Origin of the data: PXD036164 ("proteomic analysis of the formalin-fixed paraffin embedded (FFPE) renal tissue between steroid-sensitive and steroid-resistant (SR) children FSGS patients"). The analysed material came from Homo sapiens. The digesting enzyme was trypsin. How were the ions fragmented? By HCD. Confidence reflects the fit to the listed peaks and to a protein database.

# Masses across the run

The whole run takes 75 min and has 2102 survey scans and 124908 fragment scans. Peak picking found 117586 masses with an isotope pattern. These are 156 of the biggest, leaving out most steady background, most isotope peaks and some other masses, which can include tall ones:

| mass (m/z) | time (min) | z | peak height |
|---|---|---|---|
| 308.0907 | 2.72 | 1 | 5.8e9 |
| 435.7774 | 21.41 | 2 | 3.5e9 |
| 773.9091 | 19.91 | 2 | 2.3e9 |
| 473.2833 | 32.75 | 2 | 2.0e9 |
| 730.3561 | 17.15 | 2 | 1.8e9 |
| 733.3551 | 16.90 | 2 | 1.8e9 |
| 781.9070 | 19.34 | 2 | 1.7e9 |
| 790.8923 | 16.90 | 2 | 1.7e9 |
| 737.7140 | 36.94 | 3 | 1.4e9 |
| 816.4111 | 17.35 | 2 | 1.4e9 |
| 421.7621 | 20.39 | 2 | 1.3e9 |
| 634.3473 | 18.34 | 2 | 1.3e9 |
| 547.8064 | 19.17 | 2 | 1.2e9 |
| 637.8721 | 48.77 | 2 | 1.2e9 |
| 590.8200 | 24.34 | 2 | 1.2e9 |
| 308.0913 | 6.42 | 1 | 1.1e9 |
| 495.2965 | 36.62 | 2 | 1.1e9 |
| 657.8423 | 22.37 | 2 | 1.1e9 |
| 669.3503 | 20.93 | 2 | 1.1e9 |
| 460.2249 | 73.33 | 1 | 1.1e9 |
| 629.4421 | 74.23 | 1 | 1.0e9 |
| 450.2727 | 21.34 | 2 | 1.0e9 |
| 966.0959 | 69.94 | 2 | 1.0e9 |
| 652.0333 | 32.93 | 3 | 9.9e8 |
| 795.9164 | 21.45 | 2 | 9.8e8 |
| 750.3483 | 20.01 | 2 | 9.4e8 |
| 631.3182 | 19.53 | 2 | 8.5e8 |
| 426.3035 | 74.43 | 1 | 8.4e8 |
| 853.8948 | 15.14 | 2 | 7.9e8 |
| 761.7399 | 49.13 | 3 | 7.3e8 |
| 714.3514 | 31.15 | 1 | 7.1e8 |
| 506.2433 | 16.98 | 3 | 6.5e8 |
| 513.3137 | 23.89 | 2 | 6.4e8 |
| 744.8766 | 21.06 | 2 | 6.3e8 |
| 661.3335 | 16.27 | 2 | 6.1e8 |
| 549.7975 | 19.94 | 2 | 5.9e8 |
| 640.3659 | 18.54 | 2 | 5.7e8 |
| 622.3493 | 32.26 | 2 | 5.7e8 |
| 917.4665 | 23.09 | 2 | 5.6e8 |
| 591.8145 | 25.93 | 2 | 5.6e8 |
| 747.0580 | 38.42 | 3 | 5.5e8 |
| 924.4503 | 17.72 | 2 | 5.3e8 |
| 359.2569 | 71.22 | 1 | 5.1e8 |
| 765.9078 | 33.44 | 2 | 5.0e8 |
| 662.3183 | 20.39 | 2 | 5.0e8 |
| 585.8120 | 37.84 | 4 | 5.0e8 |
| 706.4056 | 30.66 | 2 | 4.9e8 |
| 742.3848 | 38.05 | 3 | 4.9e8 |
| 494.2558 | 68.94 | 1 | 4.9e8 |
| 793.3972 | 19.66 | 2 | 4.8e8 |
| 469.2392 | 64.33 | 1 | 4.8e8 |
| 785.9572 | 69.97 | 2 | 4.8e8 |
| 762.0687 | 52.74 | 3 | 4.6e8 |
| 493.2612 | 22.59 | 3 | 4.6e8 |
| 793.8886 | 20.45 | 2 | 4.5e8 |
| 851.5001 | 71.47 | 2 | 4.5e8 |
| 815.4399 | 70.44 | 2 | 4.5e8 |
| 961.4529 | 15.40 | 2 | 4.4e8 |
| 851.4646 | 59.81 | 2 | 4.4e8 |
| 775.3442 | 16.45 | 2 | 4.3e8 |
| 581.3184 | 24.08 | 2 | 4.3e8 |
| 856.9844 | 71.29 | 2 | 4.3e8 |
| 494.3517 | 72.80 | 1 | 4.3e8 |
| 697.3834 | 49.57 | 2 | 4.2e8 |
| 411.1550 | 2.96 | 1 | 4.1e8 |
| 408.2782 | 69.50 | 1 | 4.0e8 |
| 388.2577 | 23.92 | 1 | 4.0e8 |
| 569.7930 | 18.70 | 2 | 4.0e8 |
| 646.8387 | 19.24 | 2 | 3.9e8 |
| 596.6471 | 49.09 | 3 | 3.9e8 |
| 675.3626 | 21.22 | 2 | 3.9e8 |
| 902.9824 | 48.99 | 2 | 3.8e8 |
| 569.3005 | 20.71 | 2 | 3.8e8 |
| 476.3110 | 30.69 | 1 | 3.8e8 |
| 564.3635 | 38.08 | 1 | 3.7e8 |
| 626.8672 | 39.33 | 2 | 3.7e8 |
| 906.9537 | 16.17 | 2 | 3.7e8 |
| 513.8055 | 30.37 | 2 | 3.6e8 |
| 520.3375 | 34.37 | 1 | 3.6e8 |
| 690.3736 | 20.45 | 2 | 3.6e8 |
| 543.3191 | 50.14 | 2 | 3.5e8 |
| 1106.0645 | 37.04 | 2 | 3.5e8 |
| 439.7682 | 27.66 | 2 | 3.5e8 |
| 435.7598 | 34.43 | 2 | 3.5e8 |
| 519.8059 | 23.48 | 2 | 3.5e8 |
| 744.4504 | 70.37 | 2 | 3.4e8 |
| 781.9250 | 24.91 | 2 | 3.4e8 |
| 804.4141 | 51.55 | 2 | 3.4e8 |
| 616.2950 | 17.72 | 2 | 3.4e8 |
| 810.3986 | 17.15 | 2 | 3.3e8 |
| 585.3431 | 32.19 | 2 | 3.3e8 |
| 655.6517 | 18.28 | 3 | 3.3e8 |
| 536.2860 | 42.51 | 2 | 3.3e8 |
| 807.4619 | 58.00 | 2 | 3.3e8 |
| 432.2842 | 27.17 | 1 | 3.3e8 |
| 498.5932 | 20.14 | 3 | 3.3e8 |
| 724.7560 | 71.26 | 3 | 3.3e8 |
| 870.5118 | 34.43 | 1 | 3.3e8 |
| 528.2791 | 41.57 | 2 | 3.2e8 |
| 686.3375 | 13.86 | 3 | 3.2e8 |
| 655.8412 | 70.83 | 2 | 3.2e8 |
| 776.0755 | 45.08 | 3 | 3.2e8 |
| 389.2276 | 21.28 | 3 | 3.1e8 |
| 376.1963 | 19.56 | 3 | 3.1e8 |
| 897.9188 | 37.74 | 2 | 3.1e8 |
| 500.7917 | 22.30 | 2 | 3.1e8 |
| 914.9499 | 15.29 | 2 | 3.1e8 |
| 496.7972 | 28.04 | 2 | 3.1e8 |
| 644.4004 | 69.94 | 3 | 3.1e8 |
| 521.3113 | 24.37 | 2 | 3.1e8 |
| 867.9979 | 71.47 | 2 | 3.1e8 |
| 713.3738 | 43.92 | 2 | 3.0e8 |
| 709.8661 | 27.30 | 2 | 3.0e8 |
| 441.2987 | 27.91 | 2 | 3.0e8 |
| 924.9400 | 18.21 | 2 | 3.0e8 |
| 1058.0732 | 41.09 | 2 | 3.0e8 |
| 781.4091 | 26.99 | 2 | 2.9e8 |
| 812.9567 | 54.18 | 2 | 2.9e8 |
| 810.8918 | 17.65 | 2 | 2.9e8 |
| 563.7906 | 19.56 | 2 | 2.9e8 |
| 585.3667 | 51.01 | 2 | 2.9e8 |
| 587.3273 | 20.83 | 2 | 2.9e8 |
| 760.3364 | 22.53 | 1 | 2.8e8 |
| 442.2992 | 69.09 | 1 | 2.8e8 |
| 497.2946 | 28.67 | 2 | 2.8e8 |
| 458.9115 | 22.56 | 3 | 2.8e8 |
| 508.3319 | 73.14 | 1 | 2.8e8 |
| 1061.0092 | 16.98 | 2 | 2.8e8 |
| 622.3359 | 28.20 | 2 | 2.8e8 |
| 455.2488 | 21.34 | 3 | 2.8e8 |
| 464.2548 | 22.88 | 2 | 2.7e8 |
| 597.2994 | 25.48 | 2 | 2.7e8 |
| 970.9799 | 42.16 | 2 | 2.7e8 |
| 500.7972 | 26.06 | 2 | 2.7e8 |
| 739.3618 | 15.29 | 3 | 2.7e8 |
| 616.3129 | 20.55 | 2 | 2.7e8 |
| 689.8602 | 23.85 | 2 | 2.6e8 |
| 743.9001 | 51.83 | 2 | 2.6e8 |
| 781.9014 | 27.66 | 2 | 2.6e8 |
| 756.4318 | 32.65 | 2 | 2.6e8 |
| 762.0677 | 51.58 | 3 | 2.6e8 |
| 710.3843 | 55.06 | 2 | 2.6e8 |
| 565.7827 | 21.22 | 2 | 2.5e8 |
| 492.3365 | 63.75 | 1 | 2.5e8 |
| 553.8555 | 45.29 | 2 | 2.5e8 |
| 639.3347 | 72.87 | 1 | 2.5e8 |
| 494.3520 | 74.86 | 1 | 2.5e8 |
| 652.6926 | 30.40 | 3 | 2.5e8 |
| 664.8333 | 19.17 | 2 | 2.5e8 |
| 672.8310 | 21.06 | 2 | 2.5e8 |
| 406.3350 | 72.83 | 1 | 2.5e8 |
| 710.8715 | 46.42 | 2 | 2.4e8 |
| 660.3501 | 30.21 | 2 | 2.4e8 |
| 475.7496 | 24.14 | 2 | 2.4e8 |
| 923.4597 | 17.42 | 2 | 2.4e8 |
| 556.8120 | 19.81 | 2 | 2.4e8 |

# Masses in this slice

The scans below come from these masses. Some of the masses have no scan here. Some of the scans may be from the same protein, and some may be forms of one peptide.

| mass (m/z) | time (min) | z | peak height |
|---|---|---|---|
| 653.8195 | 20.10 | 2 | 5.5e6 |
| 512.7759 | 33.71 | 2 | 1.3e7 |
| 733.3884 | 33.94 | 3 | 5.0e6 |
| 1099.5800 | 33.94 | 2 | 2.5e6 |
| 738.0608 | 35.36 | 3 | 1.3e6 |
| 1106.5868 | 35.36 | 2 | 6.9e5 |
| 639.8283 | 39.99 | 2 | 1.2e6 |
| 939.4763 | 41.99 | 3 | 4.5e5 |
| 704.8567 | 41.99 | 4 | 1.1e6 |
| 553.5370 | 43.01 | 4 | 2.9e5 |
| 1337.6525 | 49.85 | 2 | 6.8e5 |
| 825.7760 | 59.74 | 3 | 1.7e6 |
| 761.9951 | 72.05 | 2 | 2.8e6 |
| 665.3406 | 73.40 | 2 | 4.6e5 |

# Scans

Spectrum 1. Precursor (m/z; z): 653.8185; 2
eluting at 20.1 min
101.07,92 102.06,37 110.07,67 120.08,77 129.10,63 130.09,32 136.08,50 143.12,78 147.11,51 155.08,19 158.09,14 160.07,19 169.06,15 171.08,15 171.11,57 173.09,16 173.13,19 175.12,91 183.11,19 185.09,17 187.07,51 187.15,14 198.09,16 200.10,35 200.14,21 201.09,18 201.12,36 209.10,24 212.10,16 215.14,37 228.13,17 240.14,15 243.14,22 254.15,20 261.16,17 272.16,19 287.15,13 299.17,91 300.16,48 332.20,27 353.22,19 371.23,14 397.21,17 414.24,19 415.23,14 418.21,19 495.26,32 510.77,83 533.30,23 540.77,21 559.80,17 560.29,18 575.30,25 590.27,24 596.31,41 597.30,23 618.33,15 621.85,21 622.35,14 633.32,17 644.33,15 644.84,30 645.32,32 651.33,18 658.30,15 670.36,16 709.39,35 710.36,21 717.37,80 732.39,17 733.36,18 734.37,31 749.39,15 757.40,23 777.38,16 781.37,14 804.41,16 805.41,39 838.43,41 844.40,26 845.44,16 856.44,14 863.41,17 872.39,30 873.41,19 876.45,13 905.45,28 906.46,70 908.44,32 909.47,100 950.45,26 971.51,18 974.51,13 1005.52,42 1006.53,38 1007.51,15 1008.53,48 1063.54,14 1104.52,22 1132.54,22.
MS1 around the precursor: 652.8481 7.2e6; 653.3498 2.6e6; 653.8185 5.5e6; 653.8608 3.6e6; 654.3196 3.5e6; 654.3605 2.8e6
First choice: (fo)-EEFRPNAPYR (good)
From: 4-aminobutyrate aminotransferase, mitochondrial (ABAT, P80404)
Ion assignments:
102.06 immonium E
120.08 immonium F
136.08 immonium Y
158.09 y1-NH3
175.12 y1
418.21 y3-NH3
510.77 y8²⁺
575.30 y9²⁺
590.27 b4
717.37 y6
844.40 a7
856.44 y7-NH3
872.39 b7
1132.54 y9-NH3

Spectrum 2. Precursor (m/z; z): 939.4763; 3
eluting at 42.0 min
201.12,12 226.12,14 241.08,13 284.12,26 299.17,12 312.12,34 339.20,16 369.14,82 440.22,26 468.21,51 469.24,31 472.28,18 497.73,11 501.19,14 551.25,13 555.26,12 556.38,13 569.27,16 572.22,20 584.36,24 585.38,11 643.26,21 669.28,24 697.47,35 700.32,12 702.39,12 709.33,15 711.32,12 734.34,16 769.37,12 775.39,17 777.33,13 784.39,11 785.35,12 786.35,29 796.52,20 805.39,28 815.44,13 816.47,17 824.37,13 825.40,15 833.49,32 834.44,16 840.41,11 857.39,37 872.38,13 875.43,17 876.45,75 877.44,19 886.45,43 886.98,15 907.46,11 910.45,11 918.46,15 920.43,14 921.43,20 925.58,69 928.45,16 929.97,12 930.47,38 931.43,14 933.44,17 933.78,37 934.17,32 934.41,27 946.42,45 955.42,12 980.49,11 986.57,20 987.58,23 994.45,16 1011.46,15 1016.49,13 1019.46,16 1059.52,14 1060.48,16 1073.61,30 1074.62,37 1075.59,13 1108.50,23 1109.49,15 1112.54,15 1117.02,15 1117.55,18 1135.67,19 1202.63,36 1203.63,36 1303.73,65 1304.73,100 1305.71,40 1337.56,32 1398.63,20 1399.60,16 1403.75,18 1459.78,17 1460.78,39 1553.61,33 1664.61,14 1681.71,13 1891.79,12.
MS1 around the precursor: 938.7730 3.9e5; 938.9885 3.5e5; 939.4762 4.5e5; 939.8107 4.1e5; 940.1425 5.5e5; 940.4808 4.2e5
First choice: K(me)TVAGIIVEPIQSEGGDNHASDDFFR (speculative)
From: 4-aminobutyrate aminotransferase, mitochondrial (ABAT, P80404), if the peptide is right
Ion assignments:
339.20 int PIQ
497.73 y8²⁺
669.28 y12²⁺
697.47 b7
777.33 y14²⁺
786.35 y6
796.52 b8
825.40 y23³⁺
857.39 y7
925.58 b9
933.78 precursor-NH3³⁺
946.42 y17²⁺
994.45 y8
1059.52 b21²⁺
1060.48 y19²⁺
1108.50 y9
1117.02 y20²⁺
1337.56 y12
1553.61 y14
1681.71 y15
1891.79 y17

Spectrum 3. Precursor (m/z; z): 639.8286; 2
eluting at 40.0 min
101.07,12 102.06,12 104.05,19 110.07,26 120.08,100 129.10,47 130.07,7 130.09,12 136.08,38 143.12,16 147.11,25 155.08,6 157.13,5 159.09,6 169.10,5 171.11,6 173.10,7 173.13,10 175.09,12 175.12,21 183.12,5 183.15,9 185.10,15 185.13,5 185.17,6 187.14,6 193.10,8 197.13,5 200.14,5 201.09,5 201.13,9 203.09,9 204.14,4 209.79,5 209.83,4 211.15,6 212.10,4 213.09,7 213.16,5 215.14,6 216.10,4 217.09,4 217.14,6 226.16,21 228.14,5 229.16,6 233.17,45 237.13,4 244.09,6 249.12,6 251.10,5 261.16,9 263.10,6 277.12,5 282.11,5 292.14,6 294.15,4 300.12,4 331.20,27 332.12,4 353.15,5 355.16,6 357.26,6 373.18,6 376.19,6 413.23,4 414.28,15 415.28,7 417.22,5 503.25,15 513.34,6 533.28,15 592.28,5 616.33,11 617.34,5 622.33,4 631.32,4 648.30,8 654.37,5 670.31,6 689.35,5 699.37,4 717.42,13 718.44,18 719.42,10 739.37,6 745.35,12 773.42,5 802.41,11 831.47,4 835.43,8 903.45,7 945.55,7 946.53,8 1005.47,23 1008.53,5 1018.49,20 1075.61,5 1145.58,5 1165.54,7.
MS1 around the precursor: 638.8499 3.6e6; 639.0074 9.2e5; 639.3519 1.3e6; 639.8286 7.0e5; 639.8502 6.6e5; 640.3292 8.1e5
First choice: IFN(deam)TWLGDPSK (firm)
From: 4-aminobutyrate aminotransferase, mitochondrial (ABAT, P80404)
Ion assignments:
120.08 immonium F
129.10 y1-H2O
130.09 y1-NH3
147.11 y1
159.09 immonium W
233.17 a2
261.16 b2
282.11 int DPS-H2O
300.12 int DPS
331.20 y3
376.19 b3
503.25 y5
616.33 y6
802.41 y7
903.45 y8
1018.49 y9
1165.54 y10

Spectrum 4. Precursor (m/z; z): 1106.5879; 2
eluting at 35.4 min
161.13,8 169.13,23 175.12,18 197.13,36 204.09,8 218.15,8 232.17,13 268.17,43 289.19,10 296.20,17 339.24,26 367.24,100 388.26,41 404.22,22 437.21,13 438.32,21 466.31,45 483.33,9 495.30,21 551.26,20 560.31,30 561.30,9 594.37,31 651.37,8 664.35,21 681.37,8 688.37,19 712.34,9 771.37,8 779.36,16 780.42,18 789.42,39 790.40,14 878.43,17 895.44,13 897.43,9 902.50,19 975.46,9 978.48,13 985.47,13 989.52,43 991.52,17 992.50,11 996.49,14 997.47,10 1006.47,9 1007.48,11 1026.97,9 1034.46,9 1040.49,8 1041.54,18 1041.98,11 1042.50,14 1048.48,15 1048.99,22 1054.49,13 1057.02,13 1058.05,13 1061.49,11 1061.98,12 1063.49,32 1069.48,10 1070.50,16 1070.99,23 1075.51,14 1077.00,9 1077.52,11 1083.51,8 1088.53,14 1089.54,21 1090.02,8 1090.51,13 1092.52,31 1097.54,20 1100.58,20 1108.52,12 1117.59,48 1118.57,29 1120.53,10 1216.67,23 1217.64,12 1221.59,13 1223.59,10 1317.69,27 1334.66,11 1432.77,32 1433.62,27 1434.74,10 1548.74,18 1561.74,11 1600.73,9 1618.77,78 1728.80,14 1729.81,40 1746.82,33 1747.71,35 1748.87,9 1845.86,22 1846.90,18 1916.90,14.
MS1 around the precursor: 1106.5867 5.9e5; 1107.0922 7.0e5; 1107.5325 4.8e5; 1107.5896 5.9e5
First choice: not identified

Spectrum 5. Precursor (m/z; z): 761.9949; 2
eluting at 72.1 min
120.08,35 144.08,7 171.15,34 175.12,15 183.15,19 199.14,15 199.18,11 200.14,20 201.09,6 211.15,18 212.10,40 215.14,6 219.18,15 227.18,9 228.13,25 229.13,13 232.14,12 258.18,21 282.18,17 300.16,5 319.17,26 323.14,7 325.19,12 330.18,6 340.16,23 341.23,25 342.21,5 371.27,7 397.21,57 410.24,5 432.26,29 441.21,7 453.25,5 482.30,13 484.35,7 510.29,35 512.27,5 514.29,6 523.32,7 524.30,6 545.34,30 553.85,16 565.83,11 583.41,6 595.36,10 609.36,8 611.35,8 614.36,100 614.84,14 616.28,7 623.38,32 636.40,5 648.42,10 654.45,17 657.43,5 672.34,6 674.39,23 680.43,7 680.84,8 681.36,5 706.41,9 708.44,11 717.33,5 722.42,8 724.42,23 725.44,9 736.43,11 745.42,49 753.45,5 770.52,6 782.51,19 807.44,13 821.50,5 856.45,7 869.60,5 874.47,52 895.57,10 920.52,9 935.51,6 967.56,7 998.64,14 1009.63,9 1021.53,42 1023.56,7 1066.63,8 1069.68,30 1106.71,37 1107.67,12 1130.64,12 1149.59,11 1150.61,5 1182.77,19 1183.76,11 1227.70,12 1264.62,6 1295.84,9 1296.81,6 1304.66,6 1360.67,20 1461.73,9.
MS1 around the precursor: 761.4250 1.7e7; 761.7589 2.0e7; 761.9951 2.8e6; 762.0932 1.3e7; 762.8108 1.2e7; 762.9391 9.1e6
First choice: NLLLAEVINIIK(me)R (speculative)
From: 4-aminobutyrate aminotransferase, mitochondrial (ABAT, P80404), if the peptide is right
Ion assignments:
175.12 y1
200.14 a2
228.13 b2
753.45 b7
770.52 y6
869.60 y7
998.64 y8
1069.68 y9
1295.84 y11

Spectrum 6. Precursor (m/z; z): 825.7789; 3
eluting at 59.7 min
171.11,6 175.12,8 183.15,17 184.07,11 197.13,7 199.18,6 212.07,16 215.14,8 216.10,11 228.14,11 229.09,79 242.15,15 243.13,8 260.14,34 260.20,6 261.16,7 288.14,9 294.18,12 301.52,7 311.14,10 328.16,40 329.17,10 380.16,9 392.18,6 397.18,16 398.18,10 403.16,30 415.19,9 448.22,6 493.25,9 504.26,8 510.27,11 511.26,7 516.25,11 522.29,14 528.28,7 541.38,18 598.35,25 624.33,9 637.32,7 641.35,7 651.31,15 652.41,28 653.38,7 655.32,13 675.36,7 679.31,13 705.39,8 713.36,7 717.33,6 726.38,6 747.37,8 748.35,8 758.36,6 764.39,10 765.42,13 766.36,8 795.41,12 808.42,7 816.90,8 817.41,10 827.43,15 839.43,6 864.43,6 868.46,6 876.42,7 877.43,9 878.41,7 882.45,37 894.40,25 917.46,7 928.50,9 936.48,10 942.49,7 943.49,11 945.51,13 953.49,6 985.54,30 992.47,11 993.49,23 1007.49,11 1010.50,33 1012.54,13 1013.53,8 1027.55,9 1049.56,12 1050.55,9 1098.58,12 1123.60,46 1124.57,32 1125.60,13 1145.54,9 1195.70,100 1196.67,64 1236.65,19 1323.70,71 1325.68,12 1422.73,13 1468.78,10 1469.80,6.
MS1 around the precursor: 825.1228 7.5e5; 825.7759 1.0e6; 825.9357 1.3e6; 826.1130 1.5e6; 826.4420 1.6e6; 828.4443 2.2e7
First choice: (carb)-MLDLYSQISSVPIGYSHPALLK (tentative)
From: 4-aminobutyrate aminotransferase, mitochondrial (ABAT, P80404), if the peptide is right
Ion assignments:
260.14 a2
260.20 y2
288.14 b2
392.18 int DLY
403.16 b3
516.25 b4
541.38 y5
598.35 y11²⁺
655.32 int PIGYSH
679.31 b5
894.40 b7
985.54 y9
1007.49 b8
1195.70 y11

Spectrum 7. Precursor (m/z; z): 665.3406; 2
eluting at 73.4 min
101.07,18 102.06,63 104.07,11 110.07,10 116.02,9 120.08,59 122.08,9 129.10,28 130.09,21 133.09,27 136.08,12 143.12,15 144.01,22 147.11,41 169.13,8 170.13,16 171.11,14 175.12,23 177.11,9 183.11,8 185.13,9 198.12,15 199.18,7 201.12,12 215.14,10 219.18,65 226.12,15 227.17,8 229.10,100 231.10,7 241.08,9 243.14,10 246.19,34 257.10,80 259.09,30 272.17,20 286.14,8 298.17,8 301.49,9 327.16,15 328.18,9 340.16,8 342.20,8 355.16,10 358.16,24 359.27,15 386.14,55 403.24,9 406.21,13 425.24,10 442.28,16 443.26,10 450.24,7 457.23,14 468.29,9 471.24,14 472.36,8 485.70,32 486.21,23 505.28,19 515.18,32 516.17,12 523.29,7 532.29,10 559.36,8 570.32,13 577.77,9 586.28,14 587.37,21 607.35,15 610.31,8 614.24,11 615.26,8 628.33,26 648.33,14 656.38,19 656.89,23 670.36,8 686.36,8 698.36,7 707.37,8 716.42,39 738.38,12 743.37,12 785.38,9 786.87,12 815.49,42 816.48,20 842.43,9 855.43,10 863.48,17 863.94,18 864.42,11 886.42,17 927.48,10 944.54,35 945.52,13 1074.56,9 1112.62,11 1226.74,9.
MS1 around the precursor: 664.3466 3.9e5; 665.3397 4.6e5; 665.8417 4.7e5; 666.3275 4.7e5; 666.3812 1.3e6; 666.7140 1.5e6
First choice: C(pyrocam)LEEVEDLIVK (fair)
From: 4-aminobutyrate aminotransferase, mitochondrial (ABAT, P80404), if the peptide is right
Ion assignments:
102.06 immonium E
116.02 a1
129.10 y1-H2O
130.09 y1-NH3
147.11 y1
229.10 a2
257.10 b2
359.27 y3
386.14 b3
471.24 int LEEV
515.18 b4
587.37 y5
614.24 b5
716.42 y6
815.49 y7
944.54 y8

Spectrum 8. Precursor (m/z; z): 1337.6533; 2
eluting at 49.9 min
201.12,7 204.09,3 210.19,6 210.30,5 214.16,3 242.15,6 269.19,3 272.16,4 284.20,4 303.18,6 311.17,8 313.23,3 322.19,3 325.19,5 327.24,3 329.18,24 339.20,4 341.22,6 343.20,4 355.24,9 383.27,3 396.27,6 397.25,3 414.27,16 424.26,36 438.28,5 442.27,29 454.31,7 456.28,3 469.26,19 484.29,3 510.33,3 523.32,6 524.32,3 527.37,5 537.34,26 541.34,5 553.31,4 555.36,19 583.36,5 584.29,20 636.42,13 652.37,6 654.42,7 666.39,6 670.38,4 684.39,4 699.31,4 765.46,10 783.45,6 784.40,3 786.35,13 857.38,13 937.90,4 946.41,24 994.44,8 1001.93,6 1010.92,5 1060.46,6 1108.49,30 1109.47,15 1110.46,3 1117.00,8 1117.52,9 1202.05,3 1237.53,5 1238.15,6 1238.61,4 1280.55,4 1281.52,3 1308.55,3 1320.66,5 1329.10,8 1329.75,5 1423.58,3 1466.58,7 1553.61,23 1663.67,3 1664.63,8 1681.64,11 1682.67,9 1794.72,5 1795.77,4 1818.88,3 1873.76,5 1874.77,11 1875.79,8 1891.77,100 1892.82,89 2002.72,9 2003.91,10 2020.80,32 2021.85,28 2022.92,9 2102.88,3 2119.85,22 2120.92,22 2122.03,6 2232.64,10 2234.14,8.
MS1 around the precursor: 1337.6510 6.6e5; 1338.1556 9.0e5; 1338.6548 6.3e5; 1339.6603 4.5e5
First choice: TVAGIIVEPIQSEGGDNHASDDFFR (firm)
From: 4-aminobutyrate aminotransferase, mitochondrial (ABAT, P80404)
Ion assignments:
201.12 b2
242.15 int AGI
272.16 b3
284.20 int GII
311.17 b4-H2O
322.19 y2
329.18 b4
339.20 int PIQ
341.22 int VAGI
355.24 int AGII
383.27 int GIIV
414.27 a5
424.26 b5-H2O
442.27 b5
469.26 y3
537.34 b6-H2O
555.36 b6
584.29 y4
636.42 b7-H2O
654.42 b7
699.31 y5
765.46 b8-H2O
783.45 b8
786.35 y6
857.38 y7
937.90 y17-NH3²⁺
946.41 y17²⁺
994.44 y8
1001.93 y18-H2O²⁺
1010.92 y18²⁺
1060.46 y19²⁺
1108.49 y9
1117.00 y20²⁺
1202.05 y22²⁺
1280.55 y11
1466.58 y13
1553.61 y14
1663.67 y15-H2O
1664.63 y15-NH3
1874.77 y17-NH3
2102.88 y19-NH3

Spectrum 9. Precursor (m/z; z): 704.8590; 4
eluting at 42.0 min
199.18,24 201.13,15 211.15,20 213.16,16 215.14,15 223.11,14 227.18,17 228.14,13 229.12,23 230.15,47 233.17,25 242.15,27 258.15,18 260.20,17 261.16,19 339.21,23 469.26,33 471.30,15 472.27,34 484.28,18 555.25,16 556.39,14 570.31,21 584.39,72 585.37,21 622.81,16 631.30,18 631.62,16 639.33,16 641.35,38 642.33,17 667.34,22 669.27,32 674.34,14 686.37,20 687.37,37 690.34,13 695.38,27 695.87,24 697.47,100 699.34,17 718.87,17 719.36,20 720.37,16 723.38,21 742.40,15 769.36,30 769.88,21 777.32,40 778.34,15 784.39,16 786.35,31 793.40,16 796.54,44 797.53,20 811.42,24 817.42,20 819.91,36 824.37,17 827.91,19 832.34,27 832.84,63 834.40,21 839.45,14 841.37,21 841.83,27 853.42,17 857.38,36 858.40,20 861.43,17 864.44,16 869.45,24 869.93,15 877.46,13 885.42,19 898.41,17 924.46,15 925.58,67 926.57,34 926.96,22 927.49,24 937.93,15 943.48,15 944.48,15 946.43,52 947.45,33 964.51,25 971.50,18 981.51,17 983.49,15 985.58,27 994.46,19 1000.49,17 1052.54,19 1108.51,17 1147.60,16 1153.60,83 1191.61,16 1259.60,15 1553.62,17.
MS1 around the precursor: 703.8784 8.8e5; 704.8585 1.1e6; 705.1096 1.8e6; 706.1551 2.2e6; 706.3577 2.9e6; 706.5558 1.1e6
First choice: K(me)TVAGIIVEPIQSEGGDNHASDDFFR (speculative)
From: 4-aminobutyrate aminotransferase, mitochondrial (ABAT, P80404), if the peptide is right
Ion assignments:
228.14 int VAG
242.15 int AGI
339.21 int PIQ
469.26 y3
471.30 b5
556.39 a6
584.39 b6
669.27 y12²⁺
697.47 b7
777.32 y14²⁺
786.35 y6
796.54 b8
832.34 y15-H2O²⁺
832.84 y15-NH3²⁺
857.38 y7
858.40 y24³⁺
925.58 b9
946.43 y17²⁺
971.50 b19-H2O²⁺
994.46 y8
1108.51 y20-NH3²⁺
1553.62 y14

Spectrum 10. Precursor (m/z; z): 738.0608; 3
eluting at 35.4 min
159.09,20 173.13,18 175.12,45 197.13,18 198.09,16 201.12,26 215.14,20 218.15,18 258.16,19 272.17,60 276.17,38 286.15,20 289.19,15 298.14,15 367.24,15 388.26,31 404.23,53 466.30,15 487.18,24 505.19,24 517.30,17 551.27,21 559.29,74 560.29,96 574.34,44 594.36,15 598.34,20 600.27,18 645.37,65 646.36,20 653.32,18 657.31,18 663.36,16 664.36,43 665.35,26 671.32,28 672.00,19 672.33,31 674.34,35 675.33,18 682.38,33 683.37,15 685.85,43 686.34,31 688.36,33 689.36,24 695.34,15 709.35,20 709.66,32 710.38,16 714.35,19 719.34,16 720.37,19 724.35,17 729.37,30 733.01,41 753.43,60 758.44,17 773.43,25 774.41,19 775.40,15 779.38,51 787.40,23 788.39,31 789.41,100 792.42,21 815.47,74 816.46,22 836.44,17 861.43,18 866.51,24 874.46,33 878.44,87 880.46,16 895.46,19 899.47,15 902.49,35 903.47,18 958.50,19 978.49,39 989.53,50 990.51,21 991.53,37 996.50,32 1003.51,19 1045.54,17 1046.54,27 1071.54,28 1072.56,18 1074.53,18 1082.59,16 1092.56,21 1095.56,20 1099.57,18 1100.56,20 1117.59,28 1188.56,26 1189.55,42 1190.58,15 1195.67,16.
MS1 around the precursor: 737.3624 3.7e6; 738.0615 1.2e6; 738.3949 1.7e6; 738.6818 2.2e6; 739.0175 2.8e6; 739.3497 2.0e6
First choice: no reliable match

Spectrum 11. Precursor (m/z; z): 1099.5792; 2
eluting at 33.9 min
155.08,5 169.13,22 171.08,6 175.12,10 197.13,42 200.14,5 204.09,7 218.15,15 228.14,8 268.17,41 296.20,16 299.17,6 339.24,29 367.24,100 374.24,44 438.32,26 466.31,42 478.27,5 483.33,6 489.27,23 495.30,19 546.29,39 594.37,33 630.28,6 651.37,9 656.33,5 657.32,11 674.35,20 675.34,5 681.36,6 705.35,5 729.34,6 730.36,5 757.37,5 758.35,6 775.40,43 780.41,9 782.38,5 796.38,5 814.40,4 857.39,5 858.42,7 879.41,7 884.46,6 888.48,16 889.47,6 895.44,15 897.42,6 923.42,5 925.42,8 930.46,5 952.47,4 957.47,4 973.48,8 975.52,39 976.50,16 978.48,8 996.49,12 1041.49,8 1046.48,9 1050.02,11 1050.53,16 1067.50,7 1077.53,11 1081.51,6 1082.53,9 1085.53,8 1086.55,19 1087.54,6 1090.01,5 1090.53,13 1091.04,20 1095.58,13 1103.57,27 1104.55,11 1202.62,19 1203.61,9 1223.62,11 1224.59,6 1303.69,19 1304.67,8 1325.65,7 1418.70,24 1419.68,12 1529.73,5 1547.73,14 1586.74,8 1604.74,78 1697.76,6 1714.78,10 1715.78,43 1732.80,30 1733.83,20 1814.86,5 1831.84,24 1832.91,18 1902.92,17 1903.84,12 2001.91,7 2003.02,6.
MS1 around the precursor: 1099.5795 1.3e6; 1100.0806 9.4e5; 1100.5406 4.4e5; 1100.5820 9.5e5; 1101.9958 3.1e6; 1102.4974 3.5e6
First choice: VPVAVQGEDTVQSLTQGDGVAK (firm)
From: Complement C3 (C3, P01024)
Ion assignments:
169.13 a2
197.13 b2
200.14 y2-H2O
218.15 y2
228.14 int VQ
268.17 int PVA
296.20 b3
299.17 int AVQ
339.24 a4
367.24 b4
374.24 y4
466.31 b5
489.27 y5
546.29 y6
594.37 b6
651.37 b7
656.33 y7-H2O
657.32 y7-NH3
674.35 y7
757.37 y8-H2O
775.40 y8
780.41 b8
858.42 y17-NH3²⁺
888.48 y9
895.44 b9
975.52 y10
978.48 b10-H2O
996.49 b10
1050.02 y21²⁺
1050.53 y21²⁺ M+1
1086.55 y11-NH3
1091.04 precursor-NH3²⁺
1095.58 b11
1103.57 y11
1202.62 y12
1223.62 b12
1303.69 y13
1418.70 y14
1529.73 y15-H2O
1547.73 y15
1586.74 y16-H2O
1715.78 y17-NH3
1732.80 y17
1814.86 y18-NH3
1902.92 y19

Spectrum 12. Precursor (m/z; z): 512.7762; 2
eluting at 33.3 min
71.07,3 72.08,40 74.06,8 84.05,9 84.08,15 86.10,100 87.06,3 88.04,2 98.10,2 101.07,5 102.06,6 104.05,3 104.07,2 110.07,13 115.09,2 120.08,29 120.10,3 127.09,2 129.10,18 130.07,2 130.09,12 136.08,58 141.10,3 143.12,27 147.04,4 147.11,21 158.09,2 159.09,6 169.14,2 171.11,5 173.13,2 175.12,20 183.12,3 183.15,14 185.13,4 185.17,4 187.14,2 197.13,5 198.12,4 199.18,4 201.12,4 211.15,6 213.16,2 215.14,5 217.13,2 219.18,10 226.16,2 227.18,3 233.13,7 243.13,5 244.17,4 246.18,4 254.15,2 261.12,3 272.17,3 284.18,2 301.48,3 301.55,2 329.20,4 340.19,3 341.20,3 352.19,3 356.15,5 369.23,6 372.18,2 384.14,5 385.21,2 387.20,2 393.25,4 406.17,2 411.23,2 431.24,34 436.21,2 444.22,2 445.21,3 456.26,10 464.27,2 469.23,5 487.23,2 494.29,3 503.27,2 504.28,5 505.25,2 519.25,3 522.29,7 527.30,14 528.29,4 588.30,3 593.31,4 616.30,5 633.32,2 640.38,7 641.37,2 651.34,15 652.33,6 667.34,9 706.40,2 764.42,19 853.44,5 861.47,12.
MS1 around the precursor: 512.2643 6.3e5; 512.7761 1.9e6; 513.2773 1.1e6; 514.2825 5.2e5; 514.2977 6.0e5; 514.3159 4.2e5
First choice: YPLEEFVK (firm)
From: 4-aminobutyrate aminotransferase, mitochondrial (ABAT, P80404)
Ion assignments:
72.08 immonium V
84.05 immonium E-H2O
84.08 immonium K-NH3
86.10 immonium L/I
102.06 immonium E
120.08 immonium F
129.10 y1-H2O
130.09 y1-NH3
136.08 immonium Y
147.11 y1
183.15 int PL-CO
211.15 int PL
215.14 int LE-CO
233.13 a2
243.13 int LE
246.18 y2
261.12 b2
372.18 int LEE
393.25 y3
431.24 y7²⁺
504.28 y4-H2O
522.29 y4
616.30 int PLEEF
633.32 y5-H2O
651.34 y5
764.42 y6
861.47 y7

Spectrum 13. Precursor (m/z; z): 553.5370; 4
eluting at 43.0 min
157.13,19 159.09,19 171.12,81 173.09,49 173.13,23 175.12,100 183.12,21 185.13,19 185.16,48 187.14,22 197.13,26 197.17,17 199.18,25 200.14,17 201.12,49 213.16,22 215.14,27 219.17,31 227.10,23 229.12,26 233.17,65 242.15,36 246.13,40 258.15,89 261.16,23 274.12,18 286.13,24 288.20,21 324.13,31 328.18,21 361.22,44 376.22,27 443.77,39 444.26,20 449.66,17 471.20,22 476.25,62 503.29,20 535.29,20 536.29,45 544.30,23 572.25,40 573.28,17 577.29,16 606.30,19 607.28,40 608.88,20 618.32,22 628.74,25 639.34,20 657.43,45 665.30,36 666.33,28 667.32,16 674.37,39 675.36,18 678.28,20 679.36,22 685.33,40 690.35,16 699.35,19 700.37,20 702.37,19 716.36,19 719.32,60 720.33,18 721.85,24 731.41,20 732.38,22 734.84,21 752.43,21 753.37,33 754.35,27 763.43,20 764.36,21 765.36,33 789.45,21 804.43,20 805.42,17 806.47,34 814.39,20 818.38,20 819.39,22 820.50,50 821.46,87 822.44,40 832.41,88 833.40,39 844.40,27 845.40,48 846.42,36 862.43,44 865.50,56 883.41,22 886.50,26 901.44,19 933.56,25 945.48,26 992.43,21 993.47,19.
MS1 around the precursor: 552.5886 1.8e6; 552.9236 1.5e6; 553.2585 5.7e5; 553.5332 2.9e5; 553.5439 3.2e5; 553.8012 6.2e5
First choice: none found

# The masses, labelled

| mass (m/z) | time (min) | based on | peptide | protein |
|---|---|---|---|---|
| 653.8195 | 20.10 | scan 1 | (fo)-EEFRPNAPYR | ABAT |
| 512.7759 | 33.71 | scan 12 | YPLEEFVK | ABAT |
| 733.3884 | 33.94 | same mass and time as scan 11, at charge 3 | VPVAVQGEDTVQSLTQGDGVAK | C3 |
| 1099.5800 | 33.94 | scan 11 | VPVAVQGEDTVQSLTQGDGVAK | C3 |
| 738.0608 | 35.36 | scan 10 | not assigned | - |
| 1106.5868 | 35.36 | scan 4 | not assigned | - |
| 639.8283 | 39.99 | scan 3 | IFN(deam)TWLGDPSK | ABAT |
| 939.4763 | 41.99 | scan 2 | K(me)TVAGIIVEPIQSEGGDNHASDDFFR (only a guess) | ABAT, if the peptide is right |
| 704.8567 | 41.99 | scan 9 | K(me)TVAGIIVEPIQSEGGDNHASDDFFR (only a guess) | ABAT, if the peptide is right |
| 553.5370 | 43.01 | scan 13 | not assigned | - |
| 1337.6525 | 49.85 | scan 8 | TVAGIIVEPIQSEGGDNHASDDFFR | ABAT |
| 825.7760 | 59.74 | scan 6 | (carb)-MLDLYSQISSVPIGYSHPALLK (only a guess) | ABAT, if the peptide is right |
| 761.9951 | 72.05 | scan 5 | NLLLAEVINIIK(me)R (only a guess) | ABAT, if the peptide is right |
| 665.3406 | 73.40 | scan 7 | C(pyrocam)LEEVEDLIVK (uncertain) | ABAT, if the peptide is right |

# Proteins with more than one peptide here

- Scans 1, 3, 8 and 12: 4 peptides of 4-aminobutyrate aminotransferase, mitochondrial (ABAT, P80404). These scans cover residues 253-260, 286-310 and 368-388 of its 500 residues. Scans 2, 5, 6, 7 and 9 may belong here too.